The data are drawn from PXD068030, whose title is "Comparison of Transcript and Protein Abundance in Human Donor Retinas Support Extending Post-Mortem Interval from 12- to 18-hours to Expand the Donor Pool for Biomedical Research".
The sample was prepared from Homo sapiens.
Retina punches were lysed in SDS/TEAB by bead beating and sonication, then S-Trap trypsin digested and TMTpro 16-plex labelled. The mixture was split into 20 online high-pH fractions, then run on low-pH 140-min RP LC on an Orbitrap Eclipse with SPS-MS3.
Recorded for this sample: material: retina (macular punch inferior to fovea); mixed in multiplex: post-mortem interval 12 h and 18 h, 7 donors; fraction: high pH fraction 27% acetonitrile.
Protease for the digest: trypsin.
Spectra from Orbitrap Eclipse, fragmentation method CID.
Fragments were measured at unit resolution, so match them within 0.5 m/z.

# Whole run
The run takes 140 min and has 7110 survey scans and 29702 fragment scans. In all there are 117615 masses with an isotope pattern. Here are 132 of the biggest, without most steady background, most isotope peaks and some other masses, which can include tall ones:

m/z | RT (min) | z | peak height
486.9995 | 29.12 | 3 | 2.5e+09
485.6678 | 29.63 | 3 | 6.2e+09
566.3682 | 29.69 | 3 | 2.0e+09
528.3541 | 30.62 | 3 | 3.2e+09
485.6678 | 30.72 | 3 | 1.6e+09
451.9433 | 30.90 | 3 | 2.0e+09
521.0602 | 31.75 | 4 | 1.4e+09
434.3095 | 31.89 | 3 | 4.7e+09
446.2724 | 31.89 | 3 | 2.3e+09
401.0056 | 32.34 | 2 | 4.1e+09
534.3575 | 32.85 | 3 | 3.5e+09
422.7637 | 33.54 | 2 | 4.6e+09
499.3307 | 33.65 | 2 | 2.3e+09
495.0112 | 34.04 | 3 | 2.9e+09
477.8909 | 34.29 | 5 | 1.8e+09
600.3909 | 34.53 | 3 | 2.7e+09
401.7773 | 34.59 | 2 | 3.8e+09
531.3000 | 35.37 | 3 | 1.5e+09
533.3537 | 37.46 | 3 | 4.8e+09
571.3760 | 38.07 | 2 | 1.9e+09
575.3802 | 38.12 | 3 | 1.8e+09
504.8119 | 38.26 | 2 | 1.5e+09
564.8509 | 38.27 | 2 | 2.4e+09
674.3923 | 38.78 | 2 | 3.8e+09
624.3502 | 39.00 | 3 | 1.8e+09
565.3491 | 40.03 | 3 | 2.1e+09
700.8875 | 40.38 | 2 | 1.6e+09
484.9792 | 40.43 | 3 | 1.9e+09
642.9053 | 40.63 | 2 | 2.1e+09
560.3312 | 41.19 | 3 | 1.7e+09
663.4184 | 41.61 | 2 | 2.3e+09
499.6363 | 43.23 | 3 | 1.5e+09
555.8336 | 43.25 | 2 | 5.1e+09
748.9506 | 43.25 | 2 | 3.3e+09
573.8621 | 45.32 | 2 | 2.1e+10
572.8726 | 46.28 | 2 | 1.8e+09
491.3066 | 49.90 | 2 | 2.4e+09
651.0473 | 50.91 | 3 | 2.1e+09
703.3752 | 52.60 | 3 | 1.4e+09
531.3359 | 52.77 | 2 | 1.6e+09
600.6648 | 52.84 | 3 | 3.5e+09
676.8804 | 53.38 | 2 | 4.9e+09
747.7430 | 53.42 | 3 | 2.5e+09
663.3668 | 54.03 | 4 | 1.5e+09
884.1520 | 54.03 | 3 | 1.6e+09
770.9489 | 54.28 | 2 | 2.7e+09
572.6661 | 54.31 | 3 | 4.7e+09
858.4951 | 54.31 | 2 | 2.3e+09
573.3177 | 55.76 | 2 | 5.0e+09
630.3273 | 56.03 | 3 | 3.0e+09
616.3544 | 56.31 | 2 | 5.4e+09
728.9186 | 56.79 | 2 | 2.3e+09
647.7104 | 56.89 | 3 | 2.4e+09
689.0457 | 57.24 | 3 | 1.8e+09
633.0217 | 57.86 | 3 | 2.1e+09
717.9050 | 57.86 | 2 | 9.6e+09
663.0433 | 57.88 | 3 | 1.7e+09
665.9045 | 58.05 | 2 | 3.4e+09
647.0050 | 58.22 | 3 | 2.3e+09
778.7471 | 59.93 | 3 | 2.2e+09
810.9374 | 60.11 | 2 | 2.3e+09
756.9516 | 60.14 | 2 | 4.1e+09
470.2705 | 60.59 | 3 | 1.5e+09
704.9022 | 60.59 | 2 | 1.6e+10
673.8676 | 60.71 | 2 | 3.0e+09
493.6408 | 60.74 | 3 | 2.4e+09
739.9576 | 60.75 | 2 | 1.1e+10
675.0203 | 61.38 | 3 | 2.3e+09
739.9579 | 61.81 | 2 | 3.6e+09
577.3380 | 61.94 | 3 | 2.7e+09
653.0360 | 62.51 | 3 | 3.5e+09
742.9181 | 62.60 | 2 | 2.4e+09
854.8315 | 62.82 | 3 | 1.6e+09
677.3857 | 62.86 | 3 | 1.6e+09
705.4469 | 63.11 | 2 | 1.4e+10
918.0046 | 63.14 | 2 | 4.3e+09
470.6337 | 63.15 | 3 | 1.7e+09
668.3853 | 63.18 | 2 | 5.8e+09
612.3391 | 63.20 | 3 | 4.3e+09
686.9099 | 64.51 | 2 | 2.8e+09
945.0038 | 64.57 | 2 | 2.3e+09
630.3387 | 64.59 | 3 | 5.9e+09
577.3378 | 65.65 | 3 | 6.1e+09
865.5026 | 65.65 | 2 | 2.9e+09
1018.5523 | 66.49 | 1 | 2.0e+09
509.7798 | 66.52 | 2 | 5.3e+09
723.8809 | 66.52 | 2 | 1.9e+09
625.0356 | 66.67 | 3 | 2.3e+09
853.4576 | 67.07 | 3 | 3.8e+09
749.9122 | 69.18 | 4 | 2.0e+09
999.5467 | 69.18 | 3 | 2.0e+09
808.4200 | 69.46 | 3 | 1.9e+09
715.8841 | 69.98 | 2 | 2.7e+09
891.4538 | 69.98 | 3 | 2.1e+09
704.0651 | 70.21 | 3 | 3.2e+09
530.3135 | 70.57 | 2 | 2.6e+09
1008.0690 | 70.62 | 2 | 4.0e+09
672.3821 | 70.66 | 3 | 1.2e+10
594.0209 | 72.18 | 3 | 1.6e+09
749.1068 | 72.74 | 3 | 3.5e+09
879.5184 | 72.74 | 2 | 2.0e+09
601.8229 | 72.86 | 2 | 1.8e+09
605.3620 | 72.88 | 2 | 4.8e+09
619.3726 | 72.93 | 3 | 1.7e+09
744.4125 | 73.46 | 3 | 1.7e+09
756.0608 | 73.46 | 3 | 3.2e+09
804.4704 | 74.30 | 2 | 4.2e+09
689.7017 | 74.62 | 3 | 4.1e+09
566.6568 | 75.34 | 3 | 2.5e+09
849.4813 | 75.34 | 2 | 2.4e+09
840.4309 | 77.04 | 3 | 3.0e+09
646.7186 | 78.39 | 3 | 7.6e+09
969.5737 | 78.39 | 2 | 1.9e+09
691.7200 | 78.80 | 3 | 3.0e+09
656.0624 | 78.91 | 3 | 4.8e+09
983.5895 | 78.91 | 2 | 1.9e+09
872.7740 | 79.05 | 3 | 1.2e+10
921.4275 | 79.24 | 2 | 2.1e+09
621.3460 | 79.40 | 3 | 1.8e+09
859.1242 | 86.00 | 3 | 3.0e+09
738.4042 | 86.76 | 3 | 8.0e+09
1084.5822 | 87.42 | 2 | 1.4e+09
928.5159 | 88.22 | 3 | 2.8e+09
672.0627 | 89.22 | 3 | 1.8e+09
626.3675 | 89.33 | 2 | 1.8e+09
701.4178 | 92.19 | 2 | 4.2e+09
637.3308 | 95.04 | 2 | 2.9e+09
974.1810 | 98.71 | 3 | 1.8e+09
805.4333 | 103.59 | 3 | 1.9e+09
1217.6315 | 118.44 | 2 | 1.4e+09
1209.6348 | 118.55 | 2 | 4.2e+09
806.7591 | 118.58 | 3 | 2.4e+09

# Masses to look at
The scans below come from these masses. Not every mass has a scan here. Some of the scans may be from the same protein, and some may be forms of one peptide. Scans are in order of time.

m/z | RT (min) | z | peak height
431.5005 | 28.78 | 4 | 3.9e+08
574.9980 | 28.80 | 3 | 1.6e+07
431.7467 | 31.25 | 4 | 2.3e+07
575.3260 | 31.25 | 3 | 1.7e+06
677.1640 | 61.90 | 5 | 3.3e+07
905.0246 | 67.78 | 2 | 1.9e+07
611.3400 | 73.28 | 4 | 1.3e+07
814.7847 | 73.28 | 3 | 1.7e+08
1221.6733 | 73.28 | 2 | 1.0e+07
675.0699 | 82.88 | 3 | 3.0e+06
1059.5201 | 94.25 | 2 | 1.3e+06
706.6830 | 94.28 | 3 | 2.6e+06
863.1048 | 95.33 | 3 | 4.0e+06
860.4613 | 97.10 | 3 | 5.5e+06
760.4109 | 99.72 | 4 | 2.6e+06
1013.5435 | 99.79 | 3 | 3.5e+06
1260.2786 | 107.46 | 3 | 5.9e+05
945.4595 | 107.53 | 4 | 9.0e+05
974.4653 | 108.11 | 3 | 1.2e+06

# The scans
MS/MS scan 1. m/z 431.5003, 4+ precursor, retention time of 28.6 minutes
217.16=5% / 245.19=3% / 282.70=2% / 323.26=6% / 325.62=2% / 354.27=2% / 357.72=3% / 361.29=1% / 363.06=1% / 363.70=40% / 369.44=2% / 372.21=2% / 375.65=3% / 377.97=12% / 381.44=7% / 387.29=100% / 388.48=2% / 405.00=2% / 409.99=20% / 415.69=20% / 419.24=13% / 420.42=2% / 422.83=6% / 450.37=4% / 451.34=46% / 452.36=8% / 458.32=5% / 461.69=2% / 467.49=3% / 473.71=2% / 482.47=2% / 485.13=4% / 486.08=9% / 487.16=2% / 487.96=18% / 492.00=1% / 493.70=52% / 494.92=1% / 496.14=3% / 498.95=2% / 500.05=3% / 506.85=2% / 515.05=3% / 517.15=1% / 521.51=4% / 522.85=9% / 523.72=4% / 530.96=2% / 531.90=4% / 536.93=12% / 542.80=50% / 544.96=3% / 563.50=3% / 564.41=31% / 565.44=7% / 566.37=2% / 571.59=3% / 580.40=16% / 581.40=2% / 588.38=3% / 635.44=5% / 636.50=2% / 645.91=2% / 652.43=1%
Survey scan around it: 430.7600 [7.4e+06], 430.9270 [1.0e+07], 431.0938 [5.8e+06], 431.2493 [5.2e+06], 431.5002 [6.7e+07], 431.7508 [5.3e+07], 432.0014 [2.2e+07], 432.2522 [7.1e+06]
Assignment: (+304.21)-PFSNSHNALK(+304.21)
Chance of being right: 0.98
Other possibilities: none close
Fragment matches: y1 at 451.34; y2 at 564.41; b6++ at 487.96; b8++ at 580.40; b5++ at 419.24; y1 isotope at 452.36; y2 isotope at 565.44; y3 at 635.44; y3 isotope at 636.50

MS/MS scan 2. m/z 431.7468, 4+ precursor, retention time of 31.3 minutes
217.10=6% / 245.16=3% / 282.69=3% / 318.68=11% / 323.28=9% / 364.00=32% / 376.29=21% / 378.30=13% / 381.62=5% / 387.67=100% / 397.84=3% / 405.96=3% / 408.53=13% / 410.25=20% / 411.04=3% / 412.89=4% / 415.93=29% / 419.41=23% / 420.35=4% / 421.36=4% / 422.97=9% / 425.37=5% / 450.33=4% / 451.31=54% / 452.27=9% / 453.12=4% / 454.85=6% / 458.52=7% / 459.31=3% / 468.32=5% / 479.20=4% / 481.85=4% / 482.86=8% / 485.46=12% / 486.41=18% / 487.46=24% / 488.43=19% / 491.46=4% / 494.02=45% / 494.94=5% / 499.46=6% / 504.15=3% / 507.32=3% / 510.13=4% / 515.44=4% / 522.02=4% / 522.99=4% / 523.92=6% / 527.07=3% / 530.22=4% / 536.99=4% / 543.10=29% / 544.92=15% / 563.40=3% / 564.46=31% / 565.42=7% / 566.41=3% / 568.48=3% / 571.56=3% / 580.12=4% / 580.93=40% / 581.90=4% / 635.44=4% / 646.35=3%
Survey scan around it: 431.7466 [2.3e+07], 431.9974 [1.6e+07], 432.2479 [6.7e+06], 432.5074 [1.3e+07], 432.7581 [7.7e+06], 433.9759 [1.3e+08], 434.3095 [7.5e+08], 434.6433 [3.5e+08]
Compared with scan 1, this peptide measures about 0.99 Da heavier. The peaks in common include scan 1's y1, y2 and y3.
Assignment: (+304.21)-PFSN(+0.98)SHNALK(+304.21)
Chance of being right: 0.90
Other possibilities: none close
Fragment matches: y1 at 451.31; b8++ at 580.93; y2 at 564.46; y6++ at 487.46; y7++ at 544.92; y1 isotope at 452.27; y2 isotope at 565.42; y3 at 635.44

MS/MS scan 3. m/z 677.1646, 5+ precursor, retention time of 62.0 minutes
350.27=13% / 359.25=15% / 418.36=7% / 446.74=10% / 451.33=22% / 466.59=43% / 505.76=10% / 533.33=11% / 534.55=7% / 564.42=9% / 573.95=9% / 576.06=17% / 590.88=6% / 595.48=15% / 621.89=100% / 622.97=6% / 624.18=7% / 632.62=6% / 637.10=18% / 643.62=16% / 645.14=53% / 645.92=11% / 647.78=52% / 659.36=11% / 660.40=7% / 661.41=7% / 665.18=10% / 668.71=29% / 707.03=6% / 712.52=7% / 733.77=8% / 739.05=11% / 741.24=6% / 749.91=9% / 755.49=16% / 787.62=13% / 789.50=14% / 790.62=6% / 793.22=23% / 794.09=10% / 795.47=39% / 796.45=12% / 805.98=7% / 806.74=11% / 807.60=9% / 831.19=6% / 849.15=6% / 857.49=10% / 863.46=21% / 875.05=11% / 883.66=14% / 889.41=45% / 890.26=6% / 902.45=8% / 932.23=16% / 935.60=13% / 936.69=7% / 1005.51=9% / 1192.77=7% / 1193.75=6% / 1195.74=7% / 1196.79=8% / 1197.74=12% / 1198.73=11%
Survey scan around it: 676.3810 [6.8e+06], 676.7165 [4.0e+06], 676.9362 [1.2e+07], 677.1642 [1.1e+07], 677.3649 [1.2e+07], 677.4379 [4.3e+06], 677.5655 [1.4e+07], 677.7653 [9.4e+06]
Assignment: (+304.21)-DLFDPIIEDR(+0.98)HGGYK(+304.21)PSDEHK(+304.21)
Chance of being right: 0.75
Other possibilities: none close
Fragment matches: y11+++ at 621.89; b18+++ at 889.41; b4 at 795.47; y15+++ at 793.22; y1 at 451.33; y10++ or y17+++ at 863.46; y14+++ at 755.49; y11++ at 932.23; y3++ at 359.25; b4 isotope at 796.45; b2 at 533.33; y8++ at 806.74; b12++ at 857.49; b6 at 1005.51; y5-NH3 at 902.45; y13+++ at 712.52

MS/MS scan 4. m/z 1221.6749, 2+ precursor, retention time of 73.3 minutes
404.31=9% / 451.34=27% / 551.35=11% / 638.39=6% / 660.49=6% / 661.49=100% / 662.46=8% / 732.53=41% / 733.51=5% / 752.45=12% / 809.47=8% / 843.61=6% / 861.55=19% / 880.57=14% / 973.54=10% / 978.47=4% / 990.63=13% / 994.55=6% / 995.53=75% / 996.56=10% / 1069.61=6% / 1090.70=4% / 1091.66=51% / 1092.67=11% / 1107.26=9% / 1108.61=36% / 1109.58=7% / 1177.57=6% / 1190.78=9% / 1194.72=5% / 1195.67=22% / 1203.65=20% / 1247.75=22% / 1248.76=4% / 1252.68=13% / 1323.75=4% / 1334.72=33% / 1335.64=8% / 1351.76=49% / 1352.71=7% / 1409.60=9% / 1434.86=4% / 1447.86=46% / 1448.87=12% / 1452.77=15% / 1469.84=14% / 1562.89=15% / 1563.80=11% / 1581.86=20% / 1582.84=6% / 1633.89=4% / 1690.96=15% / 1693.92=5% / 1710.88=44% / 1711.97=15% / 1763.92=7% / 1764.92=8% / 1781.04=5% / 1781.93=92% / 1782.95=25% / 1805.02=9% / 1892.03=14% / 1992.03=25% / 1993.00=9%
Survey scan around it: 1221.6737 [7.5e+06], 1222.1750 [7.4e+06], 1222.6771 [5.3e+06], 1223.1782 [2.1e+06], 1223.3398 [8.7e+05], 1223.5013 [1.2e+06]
Assignment: (+304.21)-VFSNGADLSGVTEEAPLK(+304.21)
Chance of being right: 0.99
Other possibilities: none close
Fragment matches: y3 at 661.49; b15 at 1781.93; b7 at 995.53; y7 at 1091.66; b11 at 1351.76; y11 at 1447.86; b14 at 1710.88; y4 at 732.53; b8 at 1108.61; y10 at 1334.72; y1 at 451.34; b15 isotope at 1782.95; b17 at 1992.03; y9 at 1247.75; b9 at 1195.67; b13 at 1581.86; y5 at 861.55; b14 isotope at 1711.97; y12 at 1562.89; y14 at 1690.96; b12 at 1452.77; b6 at 880.57; y16 at 1892.03; b10 at 1252.68; y6 at 990.63; y11 isotope at 1448.87; b4 at 752.45; b2 at 551.35; y7 isotope at 1092.67; b7 isotope at 996.56; y6-NH3 at 973.54; b17 isotope at 1993.00; b1 at 404.31; y15 at 1805.02; y8 at 1190.78; y3 isotope at 662.46; b15-NH3 at 1764.92; b5 at 809.47; y10 isotope at 1335.64; b11 isotope at 1352.71; b15-H2O at 1763.92; b8 isotope at 1109.58; y5-H2O at 843.61; b3 at 638.39; b9-H2O at 1177.57; b13 isotope at 1582.84; b14-NH3 at 1693.92; y4 isotope at 733.51; b8-H2O at 1090.70; y13 at 1633.89; a11 at 1323.75; y9 isotope at 1248.76; b7-NH3 at 978.47; b12-H2O at 1434.86

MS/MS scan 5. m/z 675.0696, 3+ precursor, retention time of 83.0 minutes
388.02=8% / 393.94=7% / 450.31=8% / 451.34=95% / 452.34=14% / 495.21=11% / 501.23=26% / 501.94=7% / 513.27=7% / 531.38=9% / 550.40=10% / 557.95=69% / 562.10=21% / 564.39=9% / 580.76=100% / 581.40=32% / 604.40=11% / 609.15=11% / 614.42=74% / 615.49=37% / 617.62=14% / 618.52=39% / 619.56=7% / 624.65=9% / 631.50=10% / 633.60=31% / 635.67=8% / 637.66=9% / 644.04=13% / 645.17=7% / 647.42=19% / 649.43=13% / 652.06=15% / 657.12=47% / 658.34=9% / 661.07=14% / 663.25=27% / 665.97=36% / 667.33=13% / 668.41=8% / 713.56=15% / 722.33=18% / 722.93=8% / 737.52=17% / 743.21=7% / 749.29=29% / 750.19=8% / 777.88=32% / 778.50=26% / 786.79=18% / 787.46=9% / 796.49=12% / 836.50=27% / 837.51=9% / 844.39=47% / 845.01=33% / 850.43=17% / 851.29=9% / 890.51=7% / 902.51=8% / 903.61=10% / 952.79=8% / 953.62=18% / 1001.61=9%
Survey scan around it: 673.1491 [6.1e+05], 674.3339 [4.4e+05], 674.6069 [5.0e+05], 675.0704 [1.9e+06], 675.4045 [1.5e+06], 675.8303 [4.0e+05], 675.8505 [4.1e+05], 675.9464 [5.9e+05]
Assignment: (+304.21)-NLELQVLLESEK(+304.21)
Chance of being right: 0.99
Other possibilities: none close
Fragment matches: y1 at 451.34; b8++ at 614.42; b7++ at 557.95; b11-H2O++ at 777.88; b6++ at 501.23; b10++ at 722.33; y1 isotope at 452.34; y3 at 667.33; y3-H2O at 649.43; y4 at 796.49; b6 at 1001.61; b5 at 902.51

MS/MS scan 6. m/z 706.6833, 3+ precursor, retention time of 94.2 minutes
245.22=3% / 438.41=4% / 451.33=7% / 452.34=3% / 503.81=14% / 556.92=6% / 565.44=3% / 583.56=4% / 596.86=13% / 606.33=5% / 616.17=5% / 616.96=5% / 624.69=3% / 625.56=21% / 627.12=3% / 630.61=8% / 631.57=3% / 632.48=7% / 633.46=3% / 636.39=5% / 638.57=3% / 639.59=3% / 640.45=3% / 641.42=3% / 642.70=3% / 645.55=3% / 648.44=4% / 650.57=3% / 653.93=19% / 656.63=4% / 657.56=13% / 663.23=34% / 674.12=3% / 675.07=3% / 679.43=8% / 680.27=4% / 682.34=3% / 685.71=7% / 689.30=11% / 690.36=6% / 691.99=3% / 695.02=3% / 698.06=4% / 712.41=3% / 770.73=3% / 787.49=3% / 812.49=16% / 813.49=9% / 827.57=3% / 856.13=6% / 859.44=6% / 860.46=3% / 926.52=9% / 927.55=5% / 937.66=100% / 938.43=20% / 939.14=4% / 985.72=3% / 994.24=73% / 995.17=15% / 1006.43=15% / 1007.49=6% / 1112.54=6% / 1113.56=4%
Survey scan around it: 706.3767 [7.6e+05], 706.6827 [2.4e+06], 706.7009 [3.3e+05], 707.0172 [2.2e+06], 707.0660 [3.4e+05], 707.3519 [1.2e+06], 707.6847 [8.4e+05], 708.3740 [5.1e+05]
Assignment: (+304.21)-DYEFM(+15.99)WNPHLGYIL
Chance of being right: 0.99
Other possibilities: none close
Fragment matches: b12++ at 937.66; b13++ at 994.24; b7++ at 653.93; y7 at 812.49; b5 at 1006.43; b5++ at 503.81; b6++ at 596.86; y8 at 926.52; y7 isotope at 813.49; b4 at 859.44; y9 at 1112.54; y9++ at 556.92; b5 isotope at 1007.49; y8 isotope at 927.55; y9 isotope at 1113.56; b4 isotope at 860.46; b10++ at 827.57; b3 at 712.41; y2 at 245.22

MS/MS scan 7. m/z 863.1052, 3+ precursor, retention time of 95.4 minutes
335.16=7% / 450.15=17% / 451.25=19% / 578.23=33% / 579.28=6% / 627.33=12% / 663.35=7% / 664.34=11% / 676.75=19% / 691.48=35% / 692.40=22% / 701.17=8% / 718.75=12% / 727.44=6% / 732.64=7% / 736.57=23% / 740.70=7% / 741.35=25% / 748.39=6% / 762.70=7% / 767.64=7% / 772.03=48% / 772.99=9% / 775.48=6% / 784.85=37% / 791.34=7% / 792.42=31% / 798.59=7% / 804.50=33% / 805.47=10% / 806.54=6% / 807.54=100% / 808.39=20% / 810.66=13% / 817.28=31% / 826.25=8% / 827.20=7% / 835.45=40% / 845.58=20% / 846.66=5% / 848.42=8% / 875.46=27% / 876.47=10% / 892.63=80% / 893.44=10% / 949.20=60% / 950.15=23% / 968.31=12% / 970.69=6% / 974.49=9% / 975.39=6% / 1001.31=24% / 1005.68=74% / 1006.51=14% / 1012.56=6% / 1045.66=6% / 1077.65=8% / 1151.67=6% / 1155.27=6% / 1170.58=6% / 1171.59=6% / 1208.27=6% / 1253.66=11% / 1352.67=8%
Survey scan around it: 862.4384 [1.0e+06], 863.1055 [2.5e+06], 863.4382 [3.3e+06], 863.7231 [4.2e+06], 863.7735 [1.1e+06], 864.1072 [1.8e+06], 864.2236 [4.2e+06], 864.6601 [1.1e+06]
Assignment: (+304.21)-TSQDFSSLTEAAAVALIQDC(+57.02)R
Chance of being right: 0.99
Other possibilities: none close
Fragment matches: b13++ at 807.54; b15++ at 892.63; b17++ at 1005.68; b16++ at 949.20; b12++ at 772.03; y5 at 691.48; y4 at 578.23; y6 at 804.50; y7 at 875.46; b11++ or b4 at 736.57; y3 at 450.15; b9-H2O at 1253.66; y6 isotope at 805.47; y7 isotope at 876.47; y8 at 974.49; y2 at 335.16; b13-H2O++ at 798.59; b8 at 1170.58; y9 at 1045.66; y8 isotope at 975.39; b6 at 970.69; b8 isotope at 1171.59; b11-H2O++ at 727.44; y4 isotope at 579.28

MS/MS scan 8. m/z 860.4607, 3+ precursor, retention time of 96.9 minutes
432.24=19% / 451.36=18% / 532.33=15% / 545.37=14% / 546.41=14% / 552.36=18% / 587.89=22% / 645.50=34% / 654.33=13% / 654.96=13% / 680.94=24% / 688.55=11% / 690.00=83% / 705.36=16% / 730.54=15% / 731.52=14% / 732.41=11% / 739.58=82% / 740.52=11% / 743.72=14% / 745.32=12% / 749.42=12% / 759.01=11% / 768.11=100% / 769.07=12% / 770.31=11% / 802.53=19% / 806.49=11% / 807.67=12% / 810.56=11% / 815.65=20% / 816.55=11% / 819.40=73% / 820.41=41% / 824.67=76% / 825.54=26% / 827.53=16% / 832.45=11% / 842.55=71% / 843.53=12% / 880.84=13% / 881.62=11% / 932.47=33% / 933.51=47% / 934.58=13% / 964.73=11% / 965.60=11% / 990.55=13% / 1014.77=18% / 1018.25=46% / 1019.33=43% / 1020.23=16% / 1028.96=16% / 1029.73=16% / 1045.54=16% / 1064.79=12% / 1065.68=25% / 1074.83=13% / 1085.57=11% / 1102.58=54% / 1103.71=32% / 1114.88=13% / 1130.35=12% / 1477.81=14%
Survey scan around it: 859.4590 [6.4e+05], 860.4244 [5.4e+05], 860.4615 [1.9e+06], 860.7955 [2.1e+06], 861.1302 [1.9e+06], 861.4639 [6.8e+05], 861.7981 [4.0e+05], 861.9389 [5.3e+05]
Assignment: (+304.21)-TELTALGTTDAVGLLNC(+57.02)LEQR
Chance of being right: 0.99
Other possibilities: none close
Fragment matches: b13++ at 768.11; b11++ at 690.00; b12++ at 739.58; b14++ at 824.67; y6 at 819.40; y9 at 1102.58; b6 at 933.51; b17++ at 1018.25; b10-H2O++ at 645.50; y7 at 932.47; y9 isotope at 1103.71; b18-H2O++ at 1065.68; b11-H2O++ at 680.94; b14-H2O++ or y15-NH3++ at 815.65; y3 at 432.24; y5 at 705.36; y8 at 1045.54; b12-H2O++ at 730.54; y4 at 545.37; b12 at 1477.81; b18++ at 1074.83; b7 at 990.55; b6 isotope at 934.58; b10++ at 654.33; y16++ or b15++ at 880.84; b19-H2O++ at 1130.35; b4 at 749.42; b13-H2O++ at 759.01; y9-NH3 at 1085.57

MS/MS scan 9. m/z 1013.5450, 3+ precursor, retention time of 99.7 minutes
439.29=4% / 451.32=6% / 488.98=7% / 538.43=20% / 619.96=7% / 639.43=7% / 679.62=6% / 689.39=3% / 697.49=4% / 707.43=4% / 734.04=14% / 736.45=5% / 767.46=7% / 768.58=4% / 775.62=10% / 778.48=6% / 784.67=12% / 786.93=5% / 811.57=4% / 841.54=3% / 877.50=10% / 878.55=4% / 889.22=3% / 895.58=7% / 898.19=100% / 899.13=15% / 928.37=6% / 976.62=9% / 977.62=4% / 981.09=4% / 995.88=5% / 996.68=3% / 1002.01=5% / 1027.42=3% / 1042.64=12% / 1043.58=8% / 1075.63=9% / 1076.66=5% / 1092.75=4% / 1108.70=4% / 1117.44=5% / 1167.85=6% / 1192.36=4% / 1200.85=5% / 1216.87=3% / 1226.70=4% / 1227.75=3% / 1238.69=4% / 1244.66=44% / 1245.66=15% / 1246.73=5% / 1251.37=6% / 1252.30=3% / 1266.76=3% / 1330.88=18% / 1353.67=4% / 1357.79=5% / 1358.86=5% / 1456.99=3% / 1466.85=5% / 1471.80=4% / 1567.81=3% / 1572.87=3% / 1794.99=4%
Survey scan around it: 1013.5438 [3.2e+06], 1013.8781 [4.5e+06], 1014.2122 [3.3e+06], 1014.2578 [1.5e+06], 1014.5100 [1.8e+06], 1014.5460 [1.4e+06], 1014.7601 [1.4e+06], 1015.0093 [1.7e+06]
Assignment: (+304.21)-DSTVAVVVYDITNLN(+0.98)SFQQTSK(+304.21)
Chance of being right: 0.90
Other possibilities: none close
Fragment matches: b14++ at 898.19; y8 at 1244.66; y2 at 538.43; y8 isotope at 1245.66; b11++ at 734.04; b12++ at 784.67; y6 at 1042.64; b12-H2O++ at 775.62; b6 at 877.50; b7 at 976.62; b8 at 1075.63; y6 isotope at 1043.58; y3 at 639.43; y4 at 767.46; y5 at 895.58; b20++ at 1251.37; y1 at 451.32; b5 at 778.48; b8 isotope at 1076.66; b19++ at 1200.85; y9 isotope at 1358.86; y9 at 1357.79; y10++ at 736.45; b11 at 1466.85; y11++ at 786.93; b9 at 1238.69; b4 at 707.43; y8-H2O at 1226.70; y4 isotope at 768.58; y10 at 1471.80; b10 at 1353.67; b14 at 1794.99; b7 isotope at 977.62; y11 at 1572.87; y20++ at 1266.76; b13++ at 841.54; b12 at 1567.81; b4-H2O at 689.39; y8-H2O isotope at 1227.75

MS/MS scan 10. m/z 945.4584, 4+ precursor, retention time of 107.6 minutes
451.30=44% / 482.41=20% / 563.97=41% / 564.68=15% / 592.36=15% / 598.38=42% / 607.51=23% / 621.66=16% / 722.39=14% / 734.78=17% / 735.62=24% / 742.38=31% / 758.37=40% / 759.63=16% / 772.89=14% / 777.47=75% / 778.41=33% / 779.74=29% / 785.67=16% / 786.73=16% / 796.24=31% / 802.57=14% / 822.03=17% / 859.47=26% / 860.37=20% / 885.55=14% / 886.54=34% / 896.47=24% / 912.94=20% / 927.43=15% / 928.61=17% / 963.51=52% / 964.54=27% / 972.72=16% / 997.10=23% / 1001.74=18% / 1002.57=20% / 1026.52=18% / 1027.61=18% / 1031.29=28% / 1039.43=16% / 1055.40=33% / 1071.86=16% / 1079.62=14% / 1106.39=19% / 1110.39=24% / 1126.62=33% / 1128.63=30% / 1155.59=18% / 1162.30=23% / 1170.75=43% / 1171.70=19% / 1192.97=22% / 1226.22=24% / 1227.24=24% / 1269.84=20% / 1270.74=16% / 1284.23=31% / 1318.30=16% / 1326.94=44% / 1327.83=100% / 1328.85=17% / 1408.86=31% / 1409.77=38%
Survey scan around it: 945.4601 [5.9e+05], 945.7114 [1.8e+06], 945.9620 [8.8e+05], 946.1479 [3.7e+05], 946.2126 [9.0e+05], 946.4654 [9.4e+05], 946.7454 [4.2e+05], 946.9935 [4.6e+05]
Assignment: (+304.21)-SVTGGAWYSDQDFESEFVEVLNQQC(+57.02)FK(+304.21)
Chance of being right: 0.99
Other possibilities: none close
Fragment matches: b6 at 777.47; b7 at 963.51; y1 at 451.30; y19++ at 1326.94; y2 at 598.38; b8++ at 563.97; y3 at 758.37; y4 at 886.54; b6 isotope at 778.41; b8 at 1126.62; y20++ at 1408.86; y6 at 1128.63; y14++ at 1031.29; b7 isotope at 964.54; y17++ at 1226.22; y9++ at 735.62; y16++ at 1162.30; b20++ at 1269.84; b18++ at 1155.59; y19-H2O++ at 1318.30; b3 at 592.36

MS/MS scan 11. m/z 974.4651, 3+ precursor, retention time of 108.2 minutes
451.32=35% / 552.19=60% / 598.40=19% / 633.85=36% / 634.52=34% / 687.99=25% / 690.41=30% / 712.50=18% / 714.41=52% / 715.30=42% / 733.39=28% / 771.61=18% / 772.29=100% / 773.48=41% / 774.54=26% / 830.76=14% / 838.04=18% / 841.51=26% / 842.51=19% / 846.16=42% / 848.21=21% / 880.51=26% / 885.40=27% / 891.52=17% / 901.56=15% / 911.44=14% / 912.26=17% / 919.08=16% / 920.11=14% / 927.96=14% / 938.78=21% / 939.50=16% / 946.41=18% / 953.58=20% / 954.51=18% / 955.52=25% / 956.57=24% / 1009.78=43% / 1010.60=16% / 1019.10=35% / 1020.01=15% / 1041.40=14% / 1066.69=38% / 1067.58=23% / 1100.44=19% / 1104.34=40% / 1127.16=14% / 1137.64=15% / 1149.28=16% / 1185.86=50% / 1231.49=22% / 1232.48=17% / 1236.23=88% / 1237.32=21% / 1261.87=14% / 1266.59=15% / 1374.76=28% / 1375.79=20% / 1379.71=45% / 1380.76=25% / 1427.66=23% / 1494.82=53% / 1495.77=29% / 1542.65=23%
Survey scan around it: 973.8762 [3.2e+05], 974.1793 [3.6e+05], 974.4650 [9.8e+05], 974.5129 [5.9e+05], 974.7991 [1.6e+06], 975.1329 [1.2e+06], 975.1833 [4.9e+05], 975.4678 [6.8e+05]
Assignment: (+304.21)-LSEVFEQEIDPVMQSLGYC(+57.02)C(+57.02)GR
Chance of being right: 0.99
Other possibilities: none close
Fragment matches: y6 at 772.29; y4 at 552.19; b10 at 1494.82; y12++ at 714.41; b18++ at 1185.86; b9 at 1379.71; y5 at 715.30; b12++ at 846.16; y6 isotope at 773.48; b17++ at 1104.34; b16-H2O++ at 1066.69; b8++ at 633.85; b15++ at 1019.10; b3 at 634.52; b9++ at 690.41; b10 isotope at 1495.77; b4 at 733.39; y7 at 885.40; b5 at 880.51; b9 isotope at 1380.76; y13 at 1542.65; y12 at 1427.66; y10 at 1231.49; y9 at 1100.44; y10 isotope at 1232.48; b7 at 1137.64; b8 at 1266.59; b13++ at 911.44

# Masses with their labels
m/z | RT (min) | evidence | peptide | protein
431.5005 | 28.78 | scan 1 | (+304.21)-PFSNSHNALK(+304.21) | CKB
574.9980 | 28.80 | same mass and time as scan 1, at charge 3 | (+304.21)-PFSNSHNALK(+304.21) | CKB
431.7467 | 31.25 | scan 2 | (+304.21)-PFSN(+0.98)SHNALK(+304.21) | CKB
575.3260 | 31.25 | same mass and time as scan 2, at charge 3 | (+304.21)-PFSN(+0.98)SHNALK(+304.21) | CKB
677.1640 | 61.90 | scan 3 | (+304.21)-DLFDPIIEDR(+0.98)HGGYK(+304.21)PSDEHK(+304.21) (uncertain) | CKB, if the peptide is right
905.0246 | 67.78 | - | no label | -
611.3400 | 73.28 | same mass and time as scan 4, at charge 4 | (+304.21)-VFSNGADLSGVTEEAPLK(+304.21) | SERPINA1
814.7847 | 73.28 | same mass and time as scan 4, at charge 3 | (+304.21)-VFSNGADLSGVTEEAPLK(+304.21) | SERPINA1
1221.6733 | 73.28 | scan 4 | (+304.21)-VFSNGADLSGVTEEAPLK(+304.21) | SERPINA1
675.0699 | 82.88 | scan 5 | (+304.21)-NLELQVLLESEK(+304.21) | AKAP9
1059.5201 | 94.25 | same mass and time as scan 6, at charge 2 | (+304.21)-DYEFM(+15.99)WNPHLGYIL | CKB
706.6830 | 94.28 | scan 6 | (+304.21)-DYEFM(+15.99)WNPHLGYIL | CKB
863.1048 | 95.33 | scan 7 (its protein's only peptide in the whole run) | (+304.21)-TSQDFSSLTEAAAVALIQDC(+57.02)R | GDPGP1 (rests on one peptide)
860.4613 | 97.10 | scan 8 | (+304.21)-TELTALGTTDAVGLLNC(+57.02)LEQR | AKAP9
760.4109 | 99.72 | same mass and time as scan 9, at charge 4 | (+304.21)-DSTVAVVVYDITNLN(+0.98)SFQQTSK(+304.21) | RAB6B
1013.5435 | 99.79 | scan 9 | (+304.21)-DSTVAVVVYDITNLN(+0.98)SFQQTSK(+304.21) | RAB6B
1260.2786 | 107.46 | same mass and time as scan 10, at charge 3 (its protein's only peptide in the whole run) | (+304.21)-SVTGGAWYSDQDFESEFVEVLNQQC(+57.02)FK(+304.21) | POLR3F (rests on one peptide)
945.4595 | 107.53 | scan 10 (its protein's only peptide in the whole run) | (+304.21)-SVTGGAWYSDQDFESEFVEVLNQQC(+57.02)FK(+304.21) | POLR3F (rests on one peptide)
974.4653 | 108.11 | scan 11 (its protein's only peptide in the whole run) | (+304.21)-LSEVFEQEIDPVMQSLGYC(+57.02)C(+57.02)GR | EP300 (rests on one peptide)

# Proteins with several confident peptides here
- Scans 1, 2 and 6: 2 peptides of Creatine kinase B-type (CKB, P12277). These scans cover residues 2-11 and 268-281 of its 381 residues. Scan 3 may belong here too.
- Scans 5 and 8: 2 peptides of A-kinase anchor protein 9 (AKAP9, Q99996). These scans cover residues 3047-3067 and 3295-3306 of its 3907 residues.